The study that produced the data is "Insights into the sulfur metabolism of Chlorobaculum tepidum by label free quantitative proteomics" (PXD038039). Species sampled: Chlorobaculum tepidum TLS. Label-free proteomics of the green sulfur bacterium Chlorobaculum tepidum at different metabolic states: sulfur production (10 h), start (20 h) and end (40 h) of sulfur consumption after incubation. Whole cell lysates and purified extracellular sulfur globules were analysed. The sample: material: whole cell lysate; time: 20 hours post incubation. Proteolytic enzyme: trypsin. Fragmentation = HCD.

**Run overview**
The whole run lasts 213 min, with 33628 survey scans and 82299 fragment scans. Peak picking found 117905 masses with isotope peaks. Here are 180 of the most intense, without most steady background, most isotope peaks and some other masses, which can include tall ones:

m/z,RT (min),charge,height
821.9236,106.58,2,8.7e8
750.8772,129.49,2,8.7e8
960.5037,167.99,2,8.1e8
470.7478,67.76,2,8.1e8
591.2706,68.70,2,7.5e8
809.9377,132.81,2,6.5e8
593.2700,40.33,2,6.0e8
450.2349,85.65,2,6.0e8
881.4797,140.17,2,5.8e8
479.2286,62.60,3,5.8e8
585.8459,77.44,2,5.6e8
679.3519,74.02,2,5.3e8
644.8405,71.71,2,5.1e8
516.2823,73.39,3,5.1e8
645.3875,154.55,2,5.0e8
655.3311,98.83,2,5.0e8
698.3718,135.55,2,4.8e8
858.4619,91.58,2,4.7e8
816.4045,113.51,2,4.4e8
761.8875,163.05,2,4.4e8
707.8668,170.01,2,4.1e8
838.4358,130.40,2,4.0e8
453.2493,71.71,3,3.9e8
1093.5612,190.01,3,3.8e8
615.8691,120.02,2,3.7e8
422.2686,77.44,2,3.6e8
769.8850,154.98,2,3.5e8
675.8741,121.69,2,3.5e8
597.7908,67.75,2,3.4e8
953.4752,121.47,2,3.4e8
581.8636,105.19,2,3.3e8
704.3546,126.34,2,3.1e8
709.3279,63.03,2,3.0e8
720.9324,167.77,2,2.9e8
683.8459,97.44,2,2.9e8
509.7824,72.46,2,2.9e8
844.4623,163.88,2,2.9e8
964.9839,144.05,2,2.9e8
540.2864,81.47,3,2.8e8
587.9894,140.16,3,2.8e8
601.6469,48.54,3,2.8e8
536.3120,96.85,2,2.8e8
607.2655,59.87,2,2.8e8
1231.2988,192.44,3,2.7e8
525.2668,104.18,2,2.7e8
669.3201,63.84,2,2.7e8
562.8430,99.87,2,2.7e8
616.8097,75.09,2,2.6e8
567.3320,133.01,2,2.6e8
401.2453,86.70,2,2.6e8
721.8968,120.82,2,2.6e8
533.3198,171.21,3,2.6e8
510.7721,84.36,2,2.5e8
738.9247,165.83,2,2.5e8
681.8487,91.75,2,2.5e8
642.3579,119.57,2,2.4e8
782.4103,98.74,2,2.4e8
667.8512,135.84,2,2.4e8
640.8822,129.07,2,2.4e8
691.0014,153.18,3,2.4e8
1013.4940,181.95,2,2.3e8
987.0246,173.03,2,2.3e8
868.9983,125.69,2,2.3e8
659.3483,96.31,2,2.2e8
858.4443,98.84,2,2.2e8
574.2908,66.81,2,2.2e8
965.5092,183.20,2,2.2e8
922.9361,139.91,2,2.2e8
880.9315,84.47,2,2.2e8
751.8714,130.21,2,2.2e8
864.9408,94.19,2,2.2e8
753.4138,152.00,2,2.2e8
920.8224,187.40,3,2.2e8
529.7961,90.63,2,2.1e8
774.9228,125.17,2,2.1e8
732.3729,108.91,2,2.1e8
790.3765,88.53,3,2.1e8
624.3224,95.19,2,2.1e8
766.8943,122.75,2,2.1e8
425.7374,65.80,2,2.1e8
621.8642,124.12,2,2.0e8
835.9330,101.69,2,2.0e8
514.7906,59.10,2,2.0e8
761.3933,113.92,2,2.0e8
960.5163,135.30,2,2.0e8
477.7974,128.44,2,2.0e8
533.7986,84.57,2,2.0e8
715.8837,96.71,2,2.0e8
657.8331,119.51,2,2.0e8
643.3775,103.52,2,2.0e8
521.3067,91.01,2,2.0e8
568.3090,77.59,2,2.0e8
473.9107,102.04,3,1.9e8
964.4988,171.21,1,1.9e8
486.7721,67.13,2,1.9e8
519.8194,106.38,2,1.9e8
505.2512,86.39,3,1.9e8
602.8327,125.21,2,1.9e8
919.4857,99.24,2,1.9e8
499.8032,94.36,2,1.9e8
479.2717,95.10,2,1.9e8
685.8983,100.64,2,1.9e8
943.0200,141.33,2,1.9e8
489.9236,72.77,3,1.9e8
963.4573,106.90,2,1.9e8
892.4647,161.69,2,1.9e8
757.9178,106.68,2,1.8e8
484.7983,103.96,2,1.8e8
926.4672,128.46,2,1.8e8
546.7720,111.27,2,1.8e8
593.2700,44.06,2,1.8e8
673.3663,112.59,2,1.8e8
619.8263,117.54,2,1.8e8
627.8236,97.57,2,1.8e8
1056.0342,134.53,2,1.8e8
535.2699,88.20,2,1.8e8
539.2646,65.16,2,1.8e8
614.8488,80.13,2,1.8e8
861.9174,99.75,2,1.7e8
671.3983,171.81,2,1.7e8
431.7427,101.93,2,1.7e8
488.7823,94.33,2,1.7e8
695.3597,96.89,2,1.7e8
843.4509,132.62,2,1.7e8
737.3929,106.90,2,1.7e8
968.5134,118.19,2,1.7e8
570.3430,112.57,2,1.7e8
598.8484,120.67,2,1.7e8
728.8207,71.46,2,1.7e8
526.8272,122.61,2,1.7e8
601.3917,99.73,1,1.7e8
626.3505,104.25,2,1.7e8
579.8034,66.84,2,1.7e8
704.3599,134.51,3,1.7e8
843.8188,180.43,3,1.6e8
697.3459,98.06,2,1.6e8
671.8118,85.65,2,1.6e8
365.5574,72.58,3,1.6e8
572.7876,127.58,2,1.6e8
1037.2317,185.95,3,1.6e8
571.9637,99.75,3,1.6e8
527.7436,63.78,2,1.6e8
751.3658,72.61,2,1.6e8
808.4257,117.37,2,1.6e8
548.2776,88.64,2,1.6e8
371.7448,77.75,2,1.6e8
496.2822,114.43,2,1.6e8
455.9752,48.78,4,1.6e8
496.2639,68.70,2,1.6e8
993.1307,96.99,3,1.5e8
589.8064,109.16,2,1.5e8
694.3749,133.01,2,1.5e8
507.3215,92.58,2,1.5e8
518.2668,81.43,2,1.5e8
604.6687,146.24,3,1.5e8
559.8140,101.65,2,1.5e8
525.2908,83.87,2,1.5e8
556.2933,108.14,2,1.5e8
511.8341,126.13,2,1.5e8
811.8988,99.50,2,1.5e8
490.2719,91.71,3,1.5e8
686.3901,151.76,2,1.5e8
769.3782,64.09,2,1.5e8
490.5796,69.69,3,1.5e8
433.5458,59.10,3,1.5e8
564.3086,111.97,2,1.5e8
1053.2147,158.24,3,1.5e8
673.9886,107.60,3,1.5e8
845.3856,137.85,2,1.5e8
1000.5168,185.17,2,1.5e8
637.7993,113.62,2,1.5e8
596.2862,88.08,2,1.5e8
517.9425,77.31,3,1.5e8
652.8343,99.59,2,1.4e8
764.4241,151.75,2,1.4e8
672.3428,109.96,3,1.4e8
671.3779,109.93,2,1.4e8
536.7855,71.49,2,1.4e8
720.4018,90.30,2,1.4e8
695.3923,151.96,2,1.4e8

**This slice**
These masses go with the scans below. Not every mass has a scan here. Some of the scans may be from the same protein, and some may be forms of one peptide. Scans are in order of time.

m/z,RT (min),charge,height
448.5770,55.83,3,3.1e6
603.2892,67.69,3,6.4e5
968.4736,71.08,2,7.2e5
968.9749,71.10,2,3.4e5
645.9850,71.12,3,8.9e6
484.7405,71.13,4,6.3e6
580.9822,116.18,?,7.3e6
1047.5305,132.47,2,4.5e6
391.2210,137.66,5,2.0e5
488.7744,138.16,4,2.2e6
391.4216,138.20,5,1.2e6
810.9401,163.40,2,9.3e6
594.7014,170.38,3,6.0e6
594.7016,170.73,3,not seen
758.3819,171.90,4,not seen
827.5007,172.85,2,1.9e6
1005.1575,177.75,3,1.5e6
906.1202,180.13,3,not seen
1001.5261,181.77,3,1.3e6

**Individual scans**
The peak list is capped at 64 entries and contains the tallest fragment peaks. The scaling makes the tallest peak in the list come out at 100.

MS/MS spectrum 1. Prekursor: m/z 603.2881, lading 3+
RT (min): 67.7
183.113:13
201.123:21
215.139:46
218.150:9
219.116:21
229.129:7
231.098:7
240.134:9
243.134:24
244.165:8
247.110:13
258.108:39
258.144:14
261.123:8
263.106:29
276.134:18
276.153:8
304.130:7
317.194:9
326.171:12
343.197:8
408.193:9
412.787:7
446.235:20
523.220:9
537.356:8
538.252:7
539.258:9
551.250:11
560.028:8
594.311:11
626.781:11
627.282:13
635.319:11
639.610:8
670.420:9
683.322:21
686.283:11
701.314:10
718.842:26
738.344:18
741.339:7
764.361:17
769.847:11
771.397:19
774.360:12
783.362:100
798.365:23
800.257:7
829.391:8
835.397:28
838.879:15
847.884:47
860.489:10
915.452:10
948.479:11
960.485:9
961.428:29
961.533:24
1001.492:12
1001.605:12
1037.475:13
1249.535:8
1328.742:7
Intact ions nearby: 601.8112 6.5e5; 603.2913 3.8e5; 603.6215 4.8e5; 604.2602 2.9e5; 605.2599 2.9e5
Peptide candidates:
* LEEAINREDYEEAAR	almost certain, 99%
Source protein: BFN domain-containing protein (CT0265, Q8KFQ7)
Annotation: 317.194 = y3 | 446.235 = y4 | 738.344 = y6 | 626.781 = y10 2+ | 683.322 = y11 2+ | 718.842 = y12 2+ | 783.362 = y13 2+ | 847.884 = y14 2+ | 243.134 = b2 | 229.129 = y2-NH3 | 774.360 = y13-H2O 2+ | 838.879 = y14-H2O 2+ | 215.139 = a2 | 627.282 = y10 2+ isotope

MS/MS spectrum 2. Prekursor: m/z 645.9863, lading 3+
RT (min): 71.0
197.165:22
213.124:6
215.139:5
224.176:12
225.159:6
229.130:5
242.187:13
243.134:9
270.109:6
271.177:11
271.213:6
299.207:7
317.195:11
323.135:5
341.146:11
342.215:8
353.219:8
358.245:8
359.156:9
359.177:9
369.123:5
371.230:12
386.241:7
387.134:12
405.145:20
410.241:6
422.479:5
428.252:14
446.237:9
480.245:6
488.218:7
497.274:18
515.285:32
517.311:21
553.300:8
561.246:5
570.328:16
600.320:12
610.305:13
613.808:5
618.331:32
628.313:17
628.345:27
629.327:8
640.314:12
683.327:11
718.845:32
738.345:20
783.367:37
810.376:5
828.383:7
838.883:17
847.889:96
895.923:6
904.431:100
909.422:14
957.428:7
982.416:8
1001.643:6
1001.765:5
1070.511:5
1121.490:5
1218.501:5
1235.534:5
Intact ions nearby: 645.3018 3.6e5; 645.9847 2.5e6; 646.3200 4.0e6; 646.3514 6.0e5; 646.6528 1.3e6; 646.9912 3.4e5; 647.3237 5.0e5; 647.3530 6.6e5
Against scan 1, the neutral mass is about 128.09 Da heavier. Shared peaks include that scan's y3, y4, y6, y11 2+, y12 2+, y13 2+ and y14 2+. Moved by the same mass: scan 1's b2 to 371.230 (b3 here).
Peptide candidates:
* KLEEAINREDYEEAAR	almost certain, 99%
Source protein: BFN domain-containing protein (CT0265, Q8KFQ7)
Annotation: 317.195 = y3 | 446.237 = y4 | 738.345 = y6 | 982.416 = y8 | 683.327 = y11 2+ | 718.845 = y12 2+ | 783.367 = y13 2+ | 847.889 = y14 2+ | 904.431 = y15 2+ | 242.187 = b2 | 371.230 = b3 | 229.130 = y2-NH3 | 1121.490 = y9-NH3 | 561.246 = y9-NH3 2+ | 1235.534 = y10-NH3 | 838.883 = y14-H2O 2+ | 895.923 = y15-NH3 2+ | 224.176 = b2-H2O | 225.159 = b2-NH3 | 353.219 = b3-H2O | 553.300 = b5-H2O | 640.314 = prec-NH3 3+ | 215.139 = int(LE-CO) | 243.134 = int(LE)

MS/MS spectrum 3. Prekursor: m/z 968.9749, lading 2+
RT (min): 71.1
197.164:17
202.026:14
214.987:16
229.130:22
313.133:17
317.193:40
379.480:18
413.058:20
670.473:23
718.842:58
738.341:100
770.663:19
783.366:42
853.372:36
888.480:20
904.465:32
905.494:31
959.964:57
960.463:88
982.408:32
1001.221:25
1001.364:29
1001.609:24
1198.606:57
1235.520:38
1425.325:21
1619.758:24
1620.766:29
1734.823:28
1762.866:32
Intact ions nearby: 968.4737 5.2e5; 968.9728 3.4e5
Peptide candidates:
* KLEEAINREDYEEAAR with an M+1 precursor	highly likely, 90%
Source protein: BFN domain-containing protein (CT0265, Q8KFQ7)
Annotation: 317.193 = y3 | 738.341 = y6 | 853.372 = y7 | 982.408 = y8 | 718.842 = y12 2+ | 783.366 = y13 2+ | 1198.606 = b10 | 1619.758 = b13 | 229.130 = y2-NH3 | 1235.520 = y10-NH3 | 959.964 = prec-NH3 2+ | 960.463 = prec-NH3 2+ isotope | 1620.766 = b13 isotope

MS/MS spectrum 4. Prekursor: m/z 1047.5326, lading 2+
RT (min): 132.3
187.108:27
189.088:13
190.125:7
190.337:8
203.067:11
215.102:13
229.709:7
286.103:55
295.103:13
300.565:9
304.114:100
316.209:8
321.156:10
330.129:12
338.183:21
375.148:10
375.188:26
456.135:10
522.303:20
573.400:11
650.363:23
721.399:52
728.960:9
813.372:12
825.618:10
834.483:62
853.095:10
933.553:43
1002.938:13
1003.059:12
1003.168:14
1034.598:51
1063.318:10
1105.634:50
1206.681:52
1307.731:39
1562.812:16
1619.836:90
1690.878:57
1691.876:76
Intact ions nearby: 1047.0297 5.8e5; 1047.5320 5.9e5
Peptide candidates: no peptide assigned

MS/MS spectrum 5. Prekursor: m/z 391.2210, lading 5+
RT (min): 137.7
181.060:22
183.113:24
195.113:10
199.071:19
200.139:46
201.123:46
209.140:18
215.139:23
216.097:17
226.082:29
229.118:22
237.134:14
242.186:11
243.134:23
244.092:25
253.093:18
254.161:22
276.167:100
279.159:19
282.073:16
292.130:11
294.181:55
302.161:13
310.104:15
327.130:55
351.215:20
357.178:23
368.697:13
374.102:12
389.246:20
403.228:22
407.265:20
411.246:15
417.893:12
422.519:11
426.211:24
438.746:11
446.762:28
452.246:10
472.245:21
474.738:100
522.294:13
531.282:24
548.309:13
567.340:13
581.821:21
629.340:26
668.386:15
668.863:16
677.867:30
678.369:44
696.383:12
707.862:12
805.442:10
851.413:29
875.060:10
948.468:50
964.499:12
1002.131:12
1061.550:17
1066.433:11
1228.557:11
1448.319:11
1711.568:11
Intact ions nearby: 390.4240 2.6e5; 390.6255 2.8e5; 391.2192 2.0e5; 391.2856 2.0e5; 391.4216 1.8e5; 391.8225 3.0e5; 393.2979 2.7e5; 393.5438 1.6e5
Peptide candidates:
* LENIKPPRPFTHDLFK	highly likely, 90%
Source protein: BFN domain-containing protein (CT0265, Q8KFQ7)
Annotation: 294.181 = y2 | 407.265 = y3 | 522.294 = y4 | 629.340 = y10 2+ | 677.867 = y11 2+ | 452.246 = y11 3+ | 243.134 = b2 | 357.178 = b3 | 668.863 = y11-H2O 2+ | 215.139 = a2 | 678.369 = y11 2+ isotope

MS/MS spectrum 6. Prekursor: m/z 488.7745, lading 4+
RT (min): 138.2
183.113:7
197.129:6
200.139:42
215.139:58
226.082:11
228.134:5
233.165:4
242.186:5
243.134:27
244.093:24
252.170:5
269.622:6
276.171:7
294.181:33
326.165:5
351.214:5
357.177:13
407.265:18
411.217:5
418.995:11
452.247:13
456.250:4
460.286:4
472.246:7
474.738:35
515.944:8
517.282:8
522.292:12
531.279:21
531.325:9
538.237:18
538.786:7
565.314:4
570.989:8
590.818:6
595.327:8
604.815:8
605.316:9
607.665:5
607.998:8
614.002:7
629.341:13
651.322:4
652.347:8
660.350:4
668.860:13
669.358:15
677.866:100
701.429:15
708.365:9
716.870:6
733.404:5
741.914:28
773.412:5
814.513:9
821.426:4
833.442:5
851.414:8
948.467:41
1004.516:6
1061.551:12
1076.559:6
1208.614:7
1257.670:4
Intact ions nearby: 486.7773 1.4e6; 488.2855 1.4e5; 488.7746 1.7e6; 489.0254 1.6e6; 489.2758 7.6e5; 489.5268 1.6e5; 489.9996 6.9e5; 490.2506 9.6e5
Same neutral mass as scan 5, at another charge. Recurring here: that scan's b2, b3, y2, y3, y4, y10 2+, y11 2+ and y11 3+.
Peptide candidates:
* LENIKPPRPFTHDLFK	almost certain, 99%
Source protein: BFN domain-containing protein (CT0265, Q8KFQ7)
Annotation: 294.181 = y2 | 407.265 = y3 | 522.292 = y4 | 1004.516 = y8 | 1257.670 = y10 | 629.341 = y10 2+ | 677.866 = y11 2+ | 452.247 = y11 3+ | 741.914 = y12 2+ | 243.134 = b2 | 357.177 = b3 | 773.412 = b13 2+ | 515.944 = b13 3+ | 276.171 = y2-H2O | 668.860 = y11-H2O 2+ | 669.358 = y11-NH3 2+ | 733.404 = y12-NH3 2+ | 215.139 = a2 | 200.139 = int(NI-CO) | 226.082 = int(EN-H2O) | 228.134 = int(NI) | 242.186 = int(IK) | 244.093 = int(EN) | 351.214 = int(PPR)

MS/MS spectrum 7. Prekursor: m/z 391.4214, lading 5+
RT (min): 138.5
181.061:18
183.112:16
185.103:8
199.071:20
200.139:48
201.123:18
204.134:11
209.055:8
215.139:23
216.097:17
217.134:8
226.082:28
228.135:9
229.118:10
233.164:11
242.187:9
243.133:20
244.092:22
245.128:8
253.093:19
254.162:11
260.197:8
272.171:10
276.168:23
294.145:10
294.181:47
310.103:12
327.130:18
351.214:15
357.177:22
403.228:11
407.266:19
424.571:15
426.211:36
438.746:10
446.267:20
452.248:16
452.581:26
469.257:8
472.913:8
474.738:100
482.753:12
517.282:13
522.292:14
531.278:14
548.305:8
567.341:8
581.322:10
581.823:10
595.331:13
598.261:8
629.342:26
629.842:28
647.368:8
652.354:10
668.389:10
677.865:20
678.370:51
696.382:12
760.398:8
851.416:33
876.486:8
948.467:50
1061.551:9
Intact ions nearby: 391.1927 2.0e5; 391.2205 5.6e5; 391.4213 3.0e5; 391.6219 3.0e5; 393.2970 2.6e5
Peptide candidates:
* LENIKPPRPFTHDLFK with an M+1 precursor	almost certain, 99%
Source protein: BFN domain-containing protein (CT0265, Q8KFQ7)
Annotation: 294.181 = y2 | 407.266 = y3 | 204.134 = y3 2+ | 522.292 = y4 | 760.398 = y6 | 629.342 = y10 2+ | 677.865 = y11 2+ | 452.248 = y11 3+ | 243.133 = b2 | 357.177 = b3 | 647.368 = b11 2+ | 581.322 = b5-NH3 | 215.139 = a2 | 351.214 = int(PPR) | 595.331 = int(PPRPF) | 598.261 = int(PFTHD) | 696.382 = int(PPRPFT) | 452.581 = y11 3+ isotope | 629.842 = y10 2+ isotope | 678.370 = y11 2+ isotope

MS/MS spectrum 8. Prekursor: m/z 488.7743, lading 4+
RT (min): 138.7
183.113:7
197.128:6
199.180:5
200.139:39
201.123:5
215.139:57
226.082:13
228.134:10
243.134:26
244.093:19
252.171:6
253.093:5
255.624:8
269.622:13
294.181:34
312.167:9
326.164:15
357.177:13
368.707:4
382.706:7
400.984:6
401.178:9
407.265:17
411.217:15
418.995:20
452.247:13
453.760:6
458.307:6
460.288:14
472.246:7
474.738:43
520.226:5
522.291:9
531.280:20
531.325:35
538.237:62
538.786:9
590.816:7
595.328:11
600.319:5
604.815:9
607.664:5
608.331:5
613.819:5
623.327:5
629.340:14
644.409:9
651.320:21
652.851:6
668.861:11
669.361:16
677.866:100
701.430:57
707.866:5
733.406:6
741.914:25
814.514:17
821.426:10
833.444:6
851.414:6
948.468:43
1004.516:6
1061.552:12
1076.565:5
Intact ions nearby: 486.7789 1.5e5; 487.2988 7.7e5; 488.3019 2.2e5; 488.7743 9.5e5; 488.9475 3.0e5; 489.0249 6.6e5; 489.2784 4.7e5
Same neutral mass as scan 5, in a different charge state. Shared peaks include scan 5's b2, b3, y2, y3, y4, y10 2+, y11 2+ and y11 3+.
Peptide candidates:
* LENIKPPRPFTHDLFK	almost certain, 99%
Source protein: BFN domain-containing protein (CT0265, Q8KFQ7)
Annotation: 294.181 = y2 | 407.265 = y3 | 522.291 = y4 | 1004.516 = y8 | 629.340 = y10 2+ | 677.866 = y11 2+ | 452.247 = y11 3+ | 741.914 = y12 2+ | 243.134 = b2 | 357.177 = b3 | 668.861 = y11-H2O 2+ | 733.406 = y12-NH3 2+ | 215.139 = a2 | 669.361 = y11-H2O 2+ isotope

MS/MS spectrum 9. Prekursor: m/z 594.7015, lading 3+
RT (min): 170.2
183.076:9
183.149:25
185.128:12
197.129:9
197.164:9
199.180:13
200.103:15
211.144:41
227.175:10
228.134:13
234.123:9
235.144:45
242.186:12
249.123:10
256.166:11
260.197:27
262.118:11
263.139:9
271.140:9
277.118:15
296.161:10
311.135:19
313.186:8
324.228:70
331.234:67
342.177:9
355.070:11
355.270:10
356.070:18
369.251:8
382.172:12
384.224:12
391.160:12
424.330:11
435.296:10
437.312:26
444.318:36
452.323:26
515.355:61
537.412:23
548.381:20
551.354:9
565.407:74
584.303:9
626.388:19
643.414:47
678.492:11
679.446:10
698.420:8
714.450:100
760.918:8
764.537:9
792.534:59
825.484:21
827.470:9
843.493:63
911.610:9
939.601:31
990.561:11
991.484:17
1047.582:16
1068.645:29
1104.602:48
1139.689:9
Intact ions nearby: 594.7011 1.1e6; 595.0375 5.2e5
Peptide candidates:
* KLPIIIGGFEAQAIALK	almost certain, 99%
Source protein: BFN domain-containing protein (CT0265, Q8KFQ7)
Annotation: 260.197 = y2 | 331.234 = y3 | 444.318 = y4 | 515.355 = y5 | 643.414 = y6 | 714.450 = y7 | 843.493 = y8 | 990.561 = y9 | 1047.582 = y10 | 1104.602 = y11 | 242.186 = b2 | 452.323 = b4 | 565.407 = b5 | 678.492 = b6 | 792.534 = b8 | 939.601 = b9 | 1068.645 = b10 | 1139.689 = b11 | 626.388 = y6-NH3 | 825.484 = y8-H2O | 435.296 = b4-NH3 | 548.381 = b5-NH3 | 424.330 = a4 | 537.412 = a5 | 764.537 = a8 | 911.610 = a9 | 183.149 = int(LP-CO) | 185.128 = int(AI) | 199.180 = int(II-CO) | 200.103 = int(AQ) | 211.144 = int(LP) | 227.175 = int(II) | 228.134 = int(IGG) | 249.123 = int(FE-CO) | 256.166 = int(AIA) | 262.118 = int(GGF) | 271.140 = int(AQA) | 277.118 = int(FE) | 313.186 = int(QAI) | 324.228 = int(LPI) | 369.251 = int(AIAL) | 384.224 = int(AQAI) | 391.160 = int(GGFE) | 437.312 = int(LPII) | 551.354 = int(PIIIGG)

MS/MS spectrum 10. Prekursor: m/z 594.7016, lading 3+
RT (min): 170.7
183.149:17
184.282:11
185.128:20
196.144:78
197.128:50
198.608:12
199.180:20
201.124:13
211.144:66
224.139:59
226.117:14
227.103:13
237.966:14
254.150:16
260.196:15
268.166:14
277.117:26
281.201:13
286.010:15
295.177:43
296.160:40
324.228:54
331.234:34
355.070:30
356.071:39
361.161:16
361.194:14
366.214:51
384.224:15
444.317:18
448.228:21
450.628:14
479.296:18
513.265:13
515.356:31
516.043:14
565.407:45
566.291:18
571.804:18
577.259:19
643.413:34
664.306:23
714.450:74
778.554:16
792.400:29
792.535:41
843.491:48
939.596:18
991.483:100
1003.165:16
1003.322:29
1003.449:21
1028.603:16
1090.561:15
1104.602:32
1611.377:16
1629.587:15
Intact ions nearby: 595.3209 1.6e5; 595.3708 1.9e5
Same precursor as scan 9. The peaks in common include that scan's y2, y3, y4, y5, y6, y7, y8 and y11.
Peptide candidates:
* KLPIIIGGFEAQAIALK	almost certain, 99%
Source protein: BFN domain-containing protein (CT0265, Q8KFQ7)
Annotation: 260.196 = y2 | 331.234 = y3 | 444.317 = y4 | 515.356 = y5 | 643.413 = y6 | 714.450 = y7 | 843.491 = y8 | 1104.602 = y11 | 565.407 = b5 | 792.535 = b8 | 939.596 = b9 | 324.228 = int(LPI) | 384.224 = int(AQAI)

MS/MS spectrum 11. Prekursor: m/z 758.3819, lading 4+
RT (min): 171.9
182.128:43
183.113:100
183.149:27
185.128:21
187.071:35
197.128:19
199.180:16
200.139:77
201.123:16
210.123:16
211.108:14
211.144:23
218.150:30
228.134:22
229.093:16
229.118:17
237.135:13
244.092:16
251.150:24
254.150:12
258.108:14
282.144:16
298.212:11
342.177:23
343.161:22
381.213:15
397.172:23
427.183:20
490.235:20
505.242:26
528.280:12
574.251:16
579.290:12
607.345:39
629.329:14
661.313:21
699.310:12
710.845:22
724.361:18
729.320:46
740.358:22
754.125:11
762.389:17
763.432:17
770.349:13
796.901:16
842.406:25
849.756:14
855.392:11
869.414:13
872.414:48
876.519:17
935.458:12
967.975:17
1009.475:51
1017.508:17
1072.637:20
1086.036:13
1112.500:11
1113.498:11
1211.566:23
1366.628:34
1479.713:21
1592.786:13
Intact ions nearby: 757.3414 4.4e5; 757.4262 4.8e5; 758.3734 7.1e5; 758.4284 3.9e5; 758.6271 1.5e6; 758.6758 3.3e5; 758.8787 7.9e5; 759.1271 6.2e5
Peptide candidates:
* QVADAFDLHVNEVLIDELHNETFYAK	highly likely, 90%
Source protein: BFN domain-containing protein (CT0265, Q8KFQ7)
Annotation: 218.150 = y2 | 381.213 = y3 | 528.280 = y4 | 629.329 = y5 | 872.414 = y7 | 1009.475 = y8 | 505.242 = y8 2+ | 1366.628 = y11 | 1479.713 = y12 | 740.358 = y12 2+ | 1592.786 = y13 | 796.901 = y13 2+ | 967.975 = y16 2+ | 1017.508 = y17 2+ | 1086.036 = y18 2+ | 724.361 = y18 3+ | 228.134 = b2 | 201.123 = y2-NH3 | 855.392 = y7-NH3 | 210.123 = b2-H2O | 211.108 = b2-NH3 | 282.144 = b3-NH3 | 397.172 = b4-NH3 | 729.320 = b7-H2O | 842.406 = b8-H2O | 490.235 = b9-H2O 2+ | 661.313 = b12-H2O 2+ | 710.845 = b13-H2O 2+ | 200.139 = a2 | 754.125 = prec-NH3 4+ | 187.071 = int(AD) | 229.118 = int(DL) | 237.135 = int(HV) | 244.092 = int(NE) | 251.150 = int(LH) | 258.108 = int(ADA) | 343.161 = int(VNE)

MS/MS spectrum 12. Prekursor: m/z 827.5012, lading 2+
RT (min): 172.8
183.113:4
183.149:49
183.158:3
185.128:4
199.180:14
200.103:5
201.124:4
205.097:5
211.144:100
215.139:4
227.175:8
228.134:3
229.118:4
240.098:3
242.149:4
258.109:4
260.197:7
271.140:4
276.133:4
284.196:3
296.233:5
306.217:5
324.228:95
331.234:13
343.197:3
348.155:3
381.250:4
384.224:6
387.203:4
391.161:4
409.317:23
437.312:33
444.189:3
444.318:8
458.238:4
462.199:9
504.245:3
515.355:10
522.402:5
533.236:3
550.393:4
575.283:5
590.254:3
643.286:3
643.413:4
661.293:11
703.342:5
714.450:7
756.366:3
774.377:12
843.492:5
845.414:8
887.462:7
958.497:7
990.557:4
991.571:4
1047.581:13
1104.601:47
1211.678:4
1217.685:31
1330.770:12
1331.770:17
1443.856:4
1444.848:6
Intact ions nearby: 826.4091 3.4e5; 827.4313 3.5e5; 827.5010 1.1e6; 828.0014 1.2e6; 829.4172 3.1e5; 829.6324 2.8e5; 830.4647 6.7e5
Compared with scan 9, the neutral mass is about 128.09 Da lighter. Shared peaks include scan 9's y4, y5, y6, y7, y8, y9, y10 and y11. Shifted by that mass: scan 9's b4 to 324.228 (b3 here), b5 to 437.312 (b4 here), b6 to 550.393 (b5 here).
Peptide candidates:
* LPIIIGGFEAQAIALK	almost certain, 99%
Source protein: BFN domain-containing protein (CT0265, Q8KFQ7)
Annotation: 260.197 = y2 | 331.234 = y3 | 444.318 = y4 | 515.355 = y5 | 643.413 = y6 | 714.450 = y7 | 843.492 = y8 | 990.557 = y9 | 1047.581 = y10 | 1104.601 = y11 | 1217.685 = y12 | 1330.770 = y13 | 1443.856 = y14 | 211.144 = b2 | 324.228 = b3 | 437.312 = b4 | 550.393 = b5 | 306.217 = b3-H2O | 183.149 = a2 | 296.233 = a3 | 409.317 = a4 | 522.402 = a5 | 185.128 = int(AI) | 199.180 = int(II-CO) | 200.103 = int(AQ) | 205.097 = int(GF) | 227.175 = int(II) | 228.134 = int(IGG) | 271.140 = int(AQA) | 284.196 = int(IIG) | 348.155 = int(FEA) | 384.224 = int(AQAI) | 391.161 = int(GGFE) | 1331.770 = y13 isotope | 1444.848 = y14 isotope

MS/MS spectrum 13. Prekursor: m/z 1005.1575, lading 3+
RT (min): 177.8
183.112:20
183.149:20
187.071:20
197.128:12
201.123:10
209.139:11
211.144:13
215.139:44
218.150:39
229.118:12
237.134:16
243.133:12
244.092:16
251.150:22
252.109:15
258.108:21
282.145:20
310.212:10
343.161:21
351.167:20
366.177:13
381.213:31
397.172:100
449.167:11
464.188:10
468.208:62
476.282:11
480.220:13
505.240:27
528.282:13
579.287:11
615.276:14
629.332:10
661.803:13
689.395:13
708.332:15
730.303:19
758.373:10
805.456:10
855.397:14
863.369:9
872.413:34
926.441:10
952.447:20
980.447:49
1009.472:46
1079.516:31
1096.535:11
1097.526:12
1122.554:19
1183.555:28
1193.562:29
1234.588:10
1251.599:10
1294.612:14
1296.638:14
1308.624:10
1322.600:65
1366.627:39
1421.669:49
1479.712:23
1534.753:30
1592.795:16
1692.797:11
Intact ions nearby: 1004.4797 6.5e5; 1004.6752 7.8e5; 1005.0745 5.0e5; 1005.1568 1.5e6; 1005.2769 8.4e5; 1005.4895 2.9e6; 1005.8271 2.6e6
Against scan 11, the neutral mass is about 17.05 Da lighter. Recurring here: scan 11's y4, y5, y7, y8, y8 2+, y11, y12 and y13.
Peptide candidates:
* (-17.03)-QVADAFDLHVNEVLIDELHNETFYAK	almost certain, 99%
Source protein: BFN domain-containing protein (CT0265, Q8KFQ7)
Annotation: 218.150 = y2 | 381.213 = y3 | 528.282 = y4 | 629.332 = y5 | 758.373 = y6 | 872.413 = y7 | 1009.472 = y8 | 505.240 = y8 2+ | 1122.554 = y9 | 1251.599 = y10 | 1366.627 = y11 | 1479.712 = y12 | 1592.795 = y13 | 282.145 = b3 | 397.172 = b4 | 468.208 = b5 | 615.276 = b6 | 730.303 = b7 | 980.447 = b9 | 1079.516 = b10 | 1193.562 = b11 | 1322.600 = b12 | 661.803 = b12 2+ | 1421.669 = b13 | 1534.753 = b14 | 201.123 = y2-NH3 | 1308.624 = b23-NH3 2+ | 183.112 = a2 | 952.447 = a9 | 1294.612 = a12 | 187.071 = int(AD) | 209.139 = int(HV-CO) | 215.139 = int(EL-CO) | 229.118 = int(DL) | 237.134 = int(HV) | 243.133 = int(EL) | 244.092 = int(NE) | 251.150 = int(LH) | 252.109 = int(HN) | 258.108 = int(ADA) | 343.161 = int(VNE) | 366.177 = int(DLH) | 449.167 = int(DAFD) | 480.220 = int(HVNE)

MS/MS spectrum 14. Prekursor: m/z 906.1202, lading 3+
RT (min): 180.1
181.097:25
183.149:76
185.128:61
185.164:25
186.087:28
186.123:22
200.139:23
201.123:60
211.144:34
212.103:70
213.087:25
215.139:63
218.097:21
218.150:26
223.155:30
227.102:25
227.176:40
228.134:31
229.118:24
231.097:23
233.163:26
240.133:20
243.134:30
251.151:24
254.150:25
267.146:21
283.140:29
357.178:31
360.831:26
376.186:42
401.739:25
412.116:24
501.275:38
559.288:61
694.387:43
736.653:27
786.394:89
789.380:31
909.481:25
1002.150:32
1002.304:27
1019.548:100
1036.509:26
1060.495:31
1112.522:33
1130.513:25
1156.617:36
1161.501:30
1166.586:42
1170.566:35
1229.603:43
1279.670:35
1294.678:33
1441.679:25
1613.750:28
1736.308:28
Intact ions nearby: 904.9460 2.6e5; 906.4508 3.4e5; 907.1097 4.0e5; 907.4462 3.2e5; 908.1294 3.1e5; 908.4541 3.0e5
Peptide candidates: no reliable match

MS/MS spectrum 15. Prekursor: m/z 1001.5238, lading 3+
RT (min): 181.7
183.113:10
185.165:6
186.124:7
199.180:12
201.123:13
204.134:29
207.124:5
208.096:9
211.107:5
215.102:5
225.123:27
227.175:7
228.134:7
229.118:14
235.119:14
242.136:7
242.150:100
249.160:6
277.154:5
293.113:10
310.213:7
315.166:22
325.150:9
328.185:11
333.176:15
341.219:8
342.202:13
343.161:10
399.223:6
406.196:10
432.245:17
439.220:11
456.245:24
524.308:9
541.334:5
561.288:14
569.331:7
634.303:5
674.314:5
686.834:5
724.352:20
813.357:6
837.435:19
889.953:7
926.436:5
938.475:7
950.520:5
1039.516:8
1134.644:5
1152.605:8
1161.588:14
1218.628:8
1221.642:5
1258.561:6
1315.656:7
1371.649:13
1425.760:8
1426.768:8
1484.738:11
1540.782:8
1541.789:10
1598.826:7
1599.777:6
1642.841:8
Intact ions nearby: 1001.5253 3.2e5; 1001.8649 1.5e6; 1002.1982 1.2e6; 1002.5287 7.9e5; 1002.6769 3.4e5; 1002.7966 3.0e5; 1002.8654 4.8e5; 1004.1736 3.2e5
Peptide candidates:
* LQVDILGLSTSPHTN(+0.98)GAYALILYEVEGK	highly likely, 95%
Source protein: BFN domain-containing protein (CT0265, Q8KFQ7)
Annotation: 204.134 = y2 | 333.176 = y3 | 432.245 = y4 | 561.288 = y5 | 724.352 = y6 | 837.435 = y7 | 950.520 = y8 | 1134.644 = y10 | 1425.760 = y13 | 1540.782 = y14 | 889.953 = y16 2+ | 938.475 = y17 2+ | 242.150 = b2 | 341.219 = b3 | 456.245 = b4 | 569.331 = b5 | 1221.642 = b23 2+ | 186.124 = y2-H2O | 315.166 = y3-H2O | 225.123 = b2-NH3 | 439.220 = b4-NH3 | 541.334 = a5 | 183.113 = int(LS-H2O) | 199.180 = int(IL-CO) | 201.123 = int(LS) | 207.124 = int(PH-CO) | 215.102 = int(VD) | 227.175 = int(IL) | 228.134 = int(QV) | 229.118 = int(DI) | 235.119 = int(PH) | 249.160 = int(LY-CO) | 277.154 = int(LY) | 293.113 = int(YE) | 328.185 = int(VDI) | 342.202 = int(DIL) | 343.161 = int(QVD) | 399.223 = int(DILG) | 406.196 = int(LYE) | 1426.768 = y13 isotope | 1541.789 = y14 isotope

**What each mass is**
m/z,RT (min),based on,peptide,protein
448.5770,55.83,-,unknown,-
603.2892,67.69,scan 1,LEEAINREDYEEAAR,BFN domain-containing protein (Q8KFQ7)
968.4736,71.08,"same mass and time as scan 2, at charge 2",KLEEAINREDYEEAAR,BFN domain-containing protein (Q8KFQ7)
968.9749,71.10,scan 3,KLEEAINREDYEEAAR with an M+1 precursor,BFN domain-containing protein (Q8KFQ7)
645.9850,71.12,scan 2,KLEEAINREDYEEAAR,BFN domain-containing protein (Q8KFQ7)
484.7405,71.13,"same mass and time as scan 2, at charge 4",KLEEAINREDYEEAAR,BFN domain-containing protein (Q8KFQ7)
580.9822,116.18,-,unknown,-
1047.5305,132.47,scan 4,unknown,-
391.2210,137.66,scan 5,LENIKPPRPFTHDLFK,BFN domain-containing protein (Q8KFQ7)
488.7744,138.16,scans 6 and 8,LENIKPPRPFTHDLFK,BFN domain-containing protein (Q8KFQ7)
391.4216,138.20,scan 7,LENIKPPRPFTHDLFK with an M+1 precursor,BFN domain-containing protein (Q8KFQ7)
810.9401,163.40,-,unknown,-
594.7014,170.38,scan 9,KLPIIIGGFEAQAIALK,BFN domain-containing protein (Q8KFQ7)
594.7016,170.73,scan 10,KLPIIIGGFEAQAIALK,BFN domain-containing protein (Q8KFQ7)
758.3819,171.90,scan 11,QVADAFDLHVNEVLIDELHNETFYAK,BFN domain-containing protein (Q8KFQ7)
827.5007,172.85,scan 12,LPIIIGGFEAQAIALK,BFN domain-containing protein (Q8KFQ7)
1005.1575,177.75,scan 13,(-17.03)-QVADAFDLHVNEVLIDELHNETFYAK,BFN domain-containing protein (Q8KFQ7)
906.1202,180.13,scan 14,unknown,-
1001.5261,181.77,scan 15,LQVDILGLSTSPHTN(+0.98)GAYALILYEVEGK,BFN domain-containing protein (Q8KFQ7)

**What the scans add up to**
- Scans 1, 2, 3, 5, 6, 7, 8, 9, 10, 11, 12, 13 and 15: 7 peptides of BFN domain-containing protein (CT0265, Q8KFQ7). These scans cover residues 4-31, 33-91 and 173-188 of its 204 residues.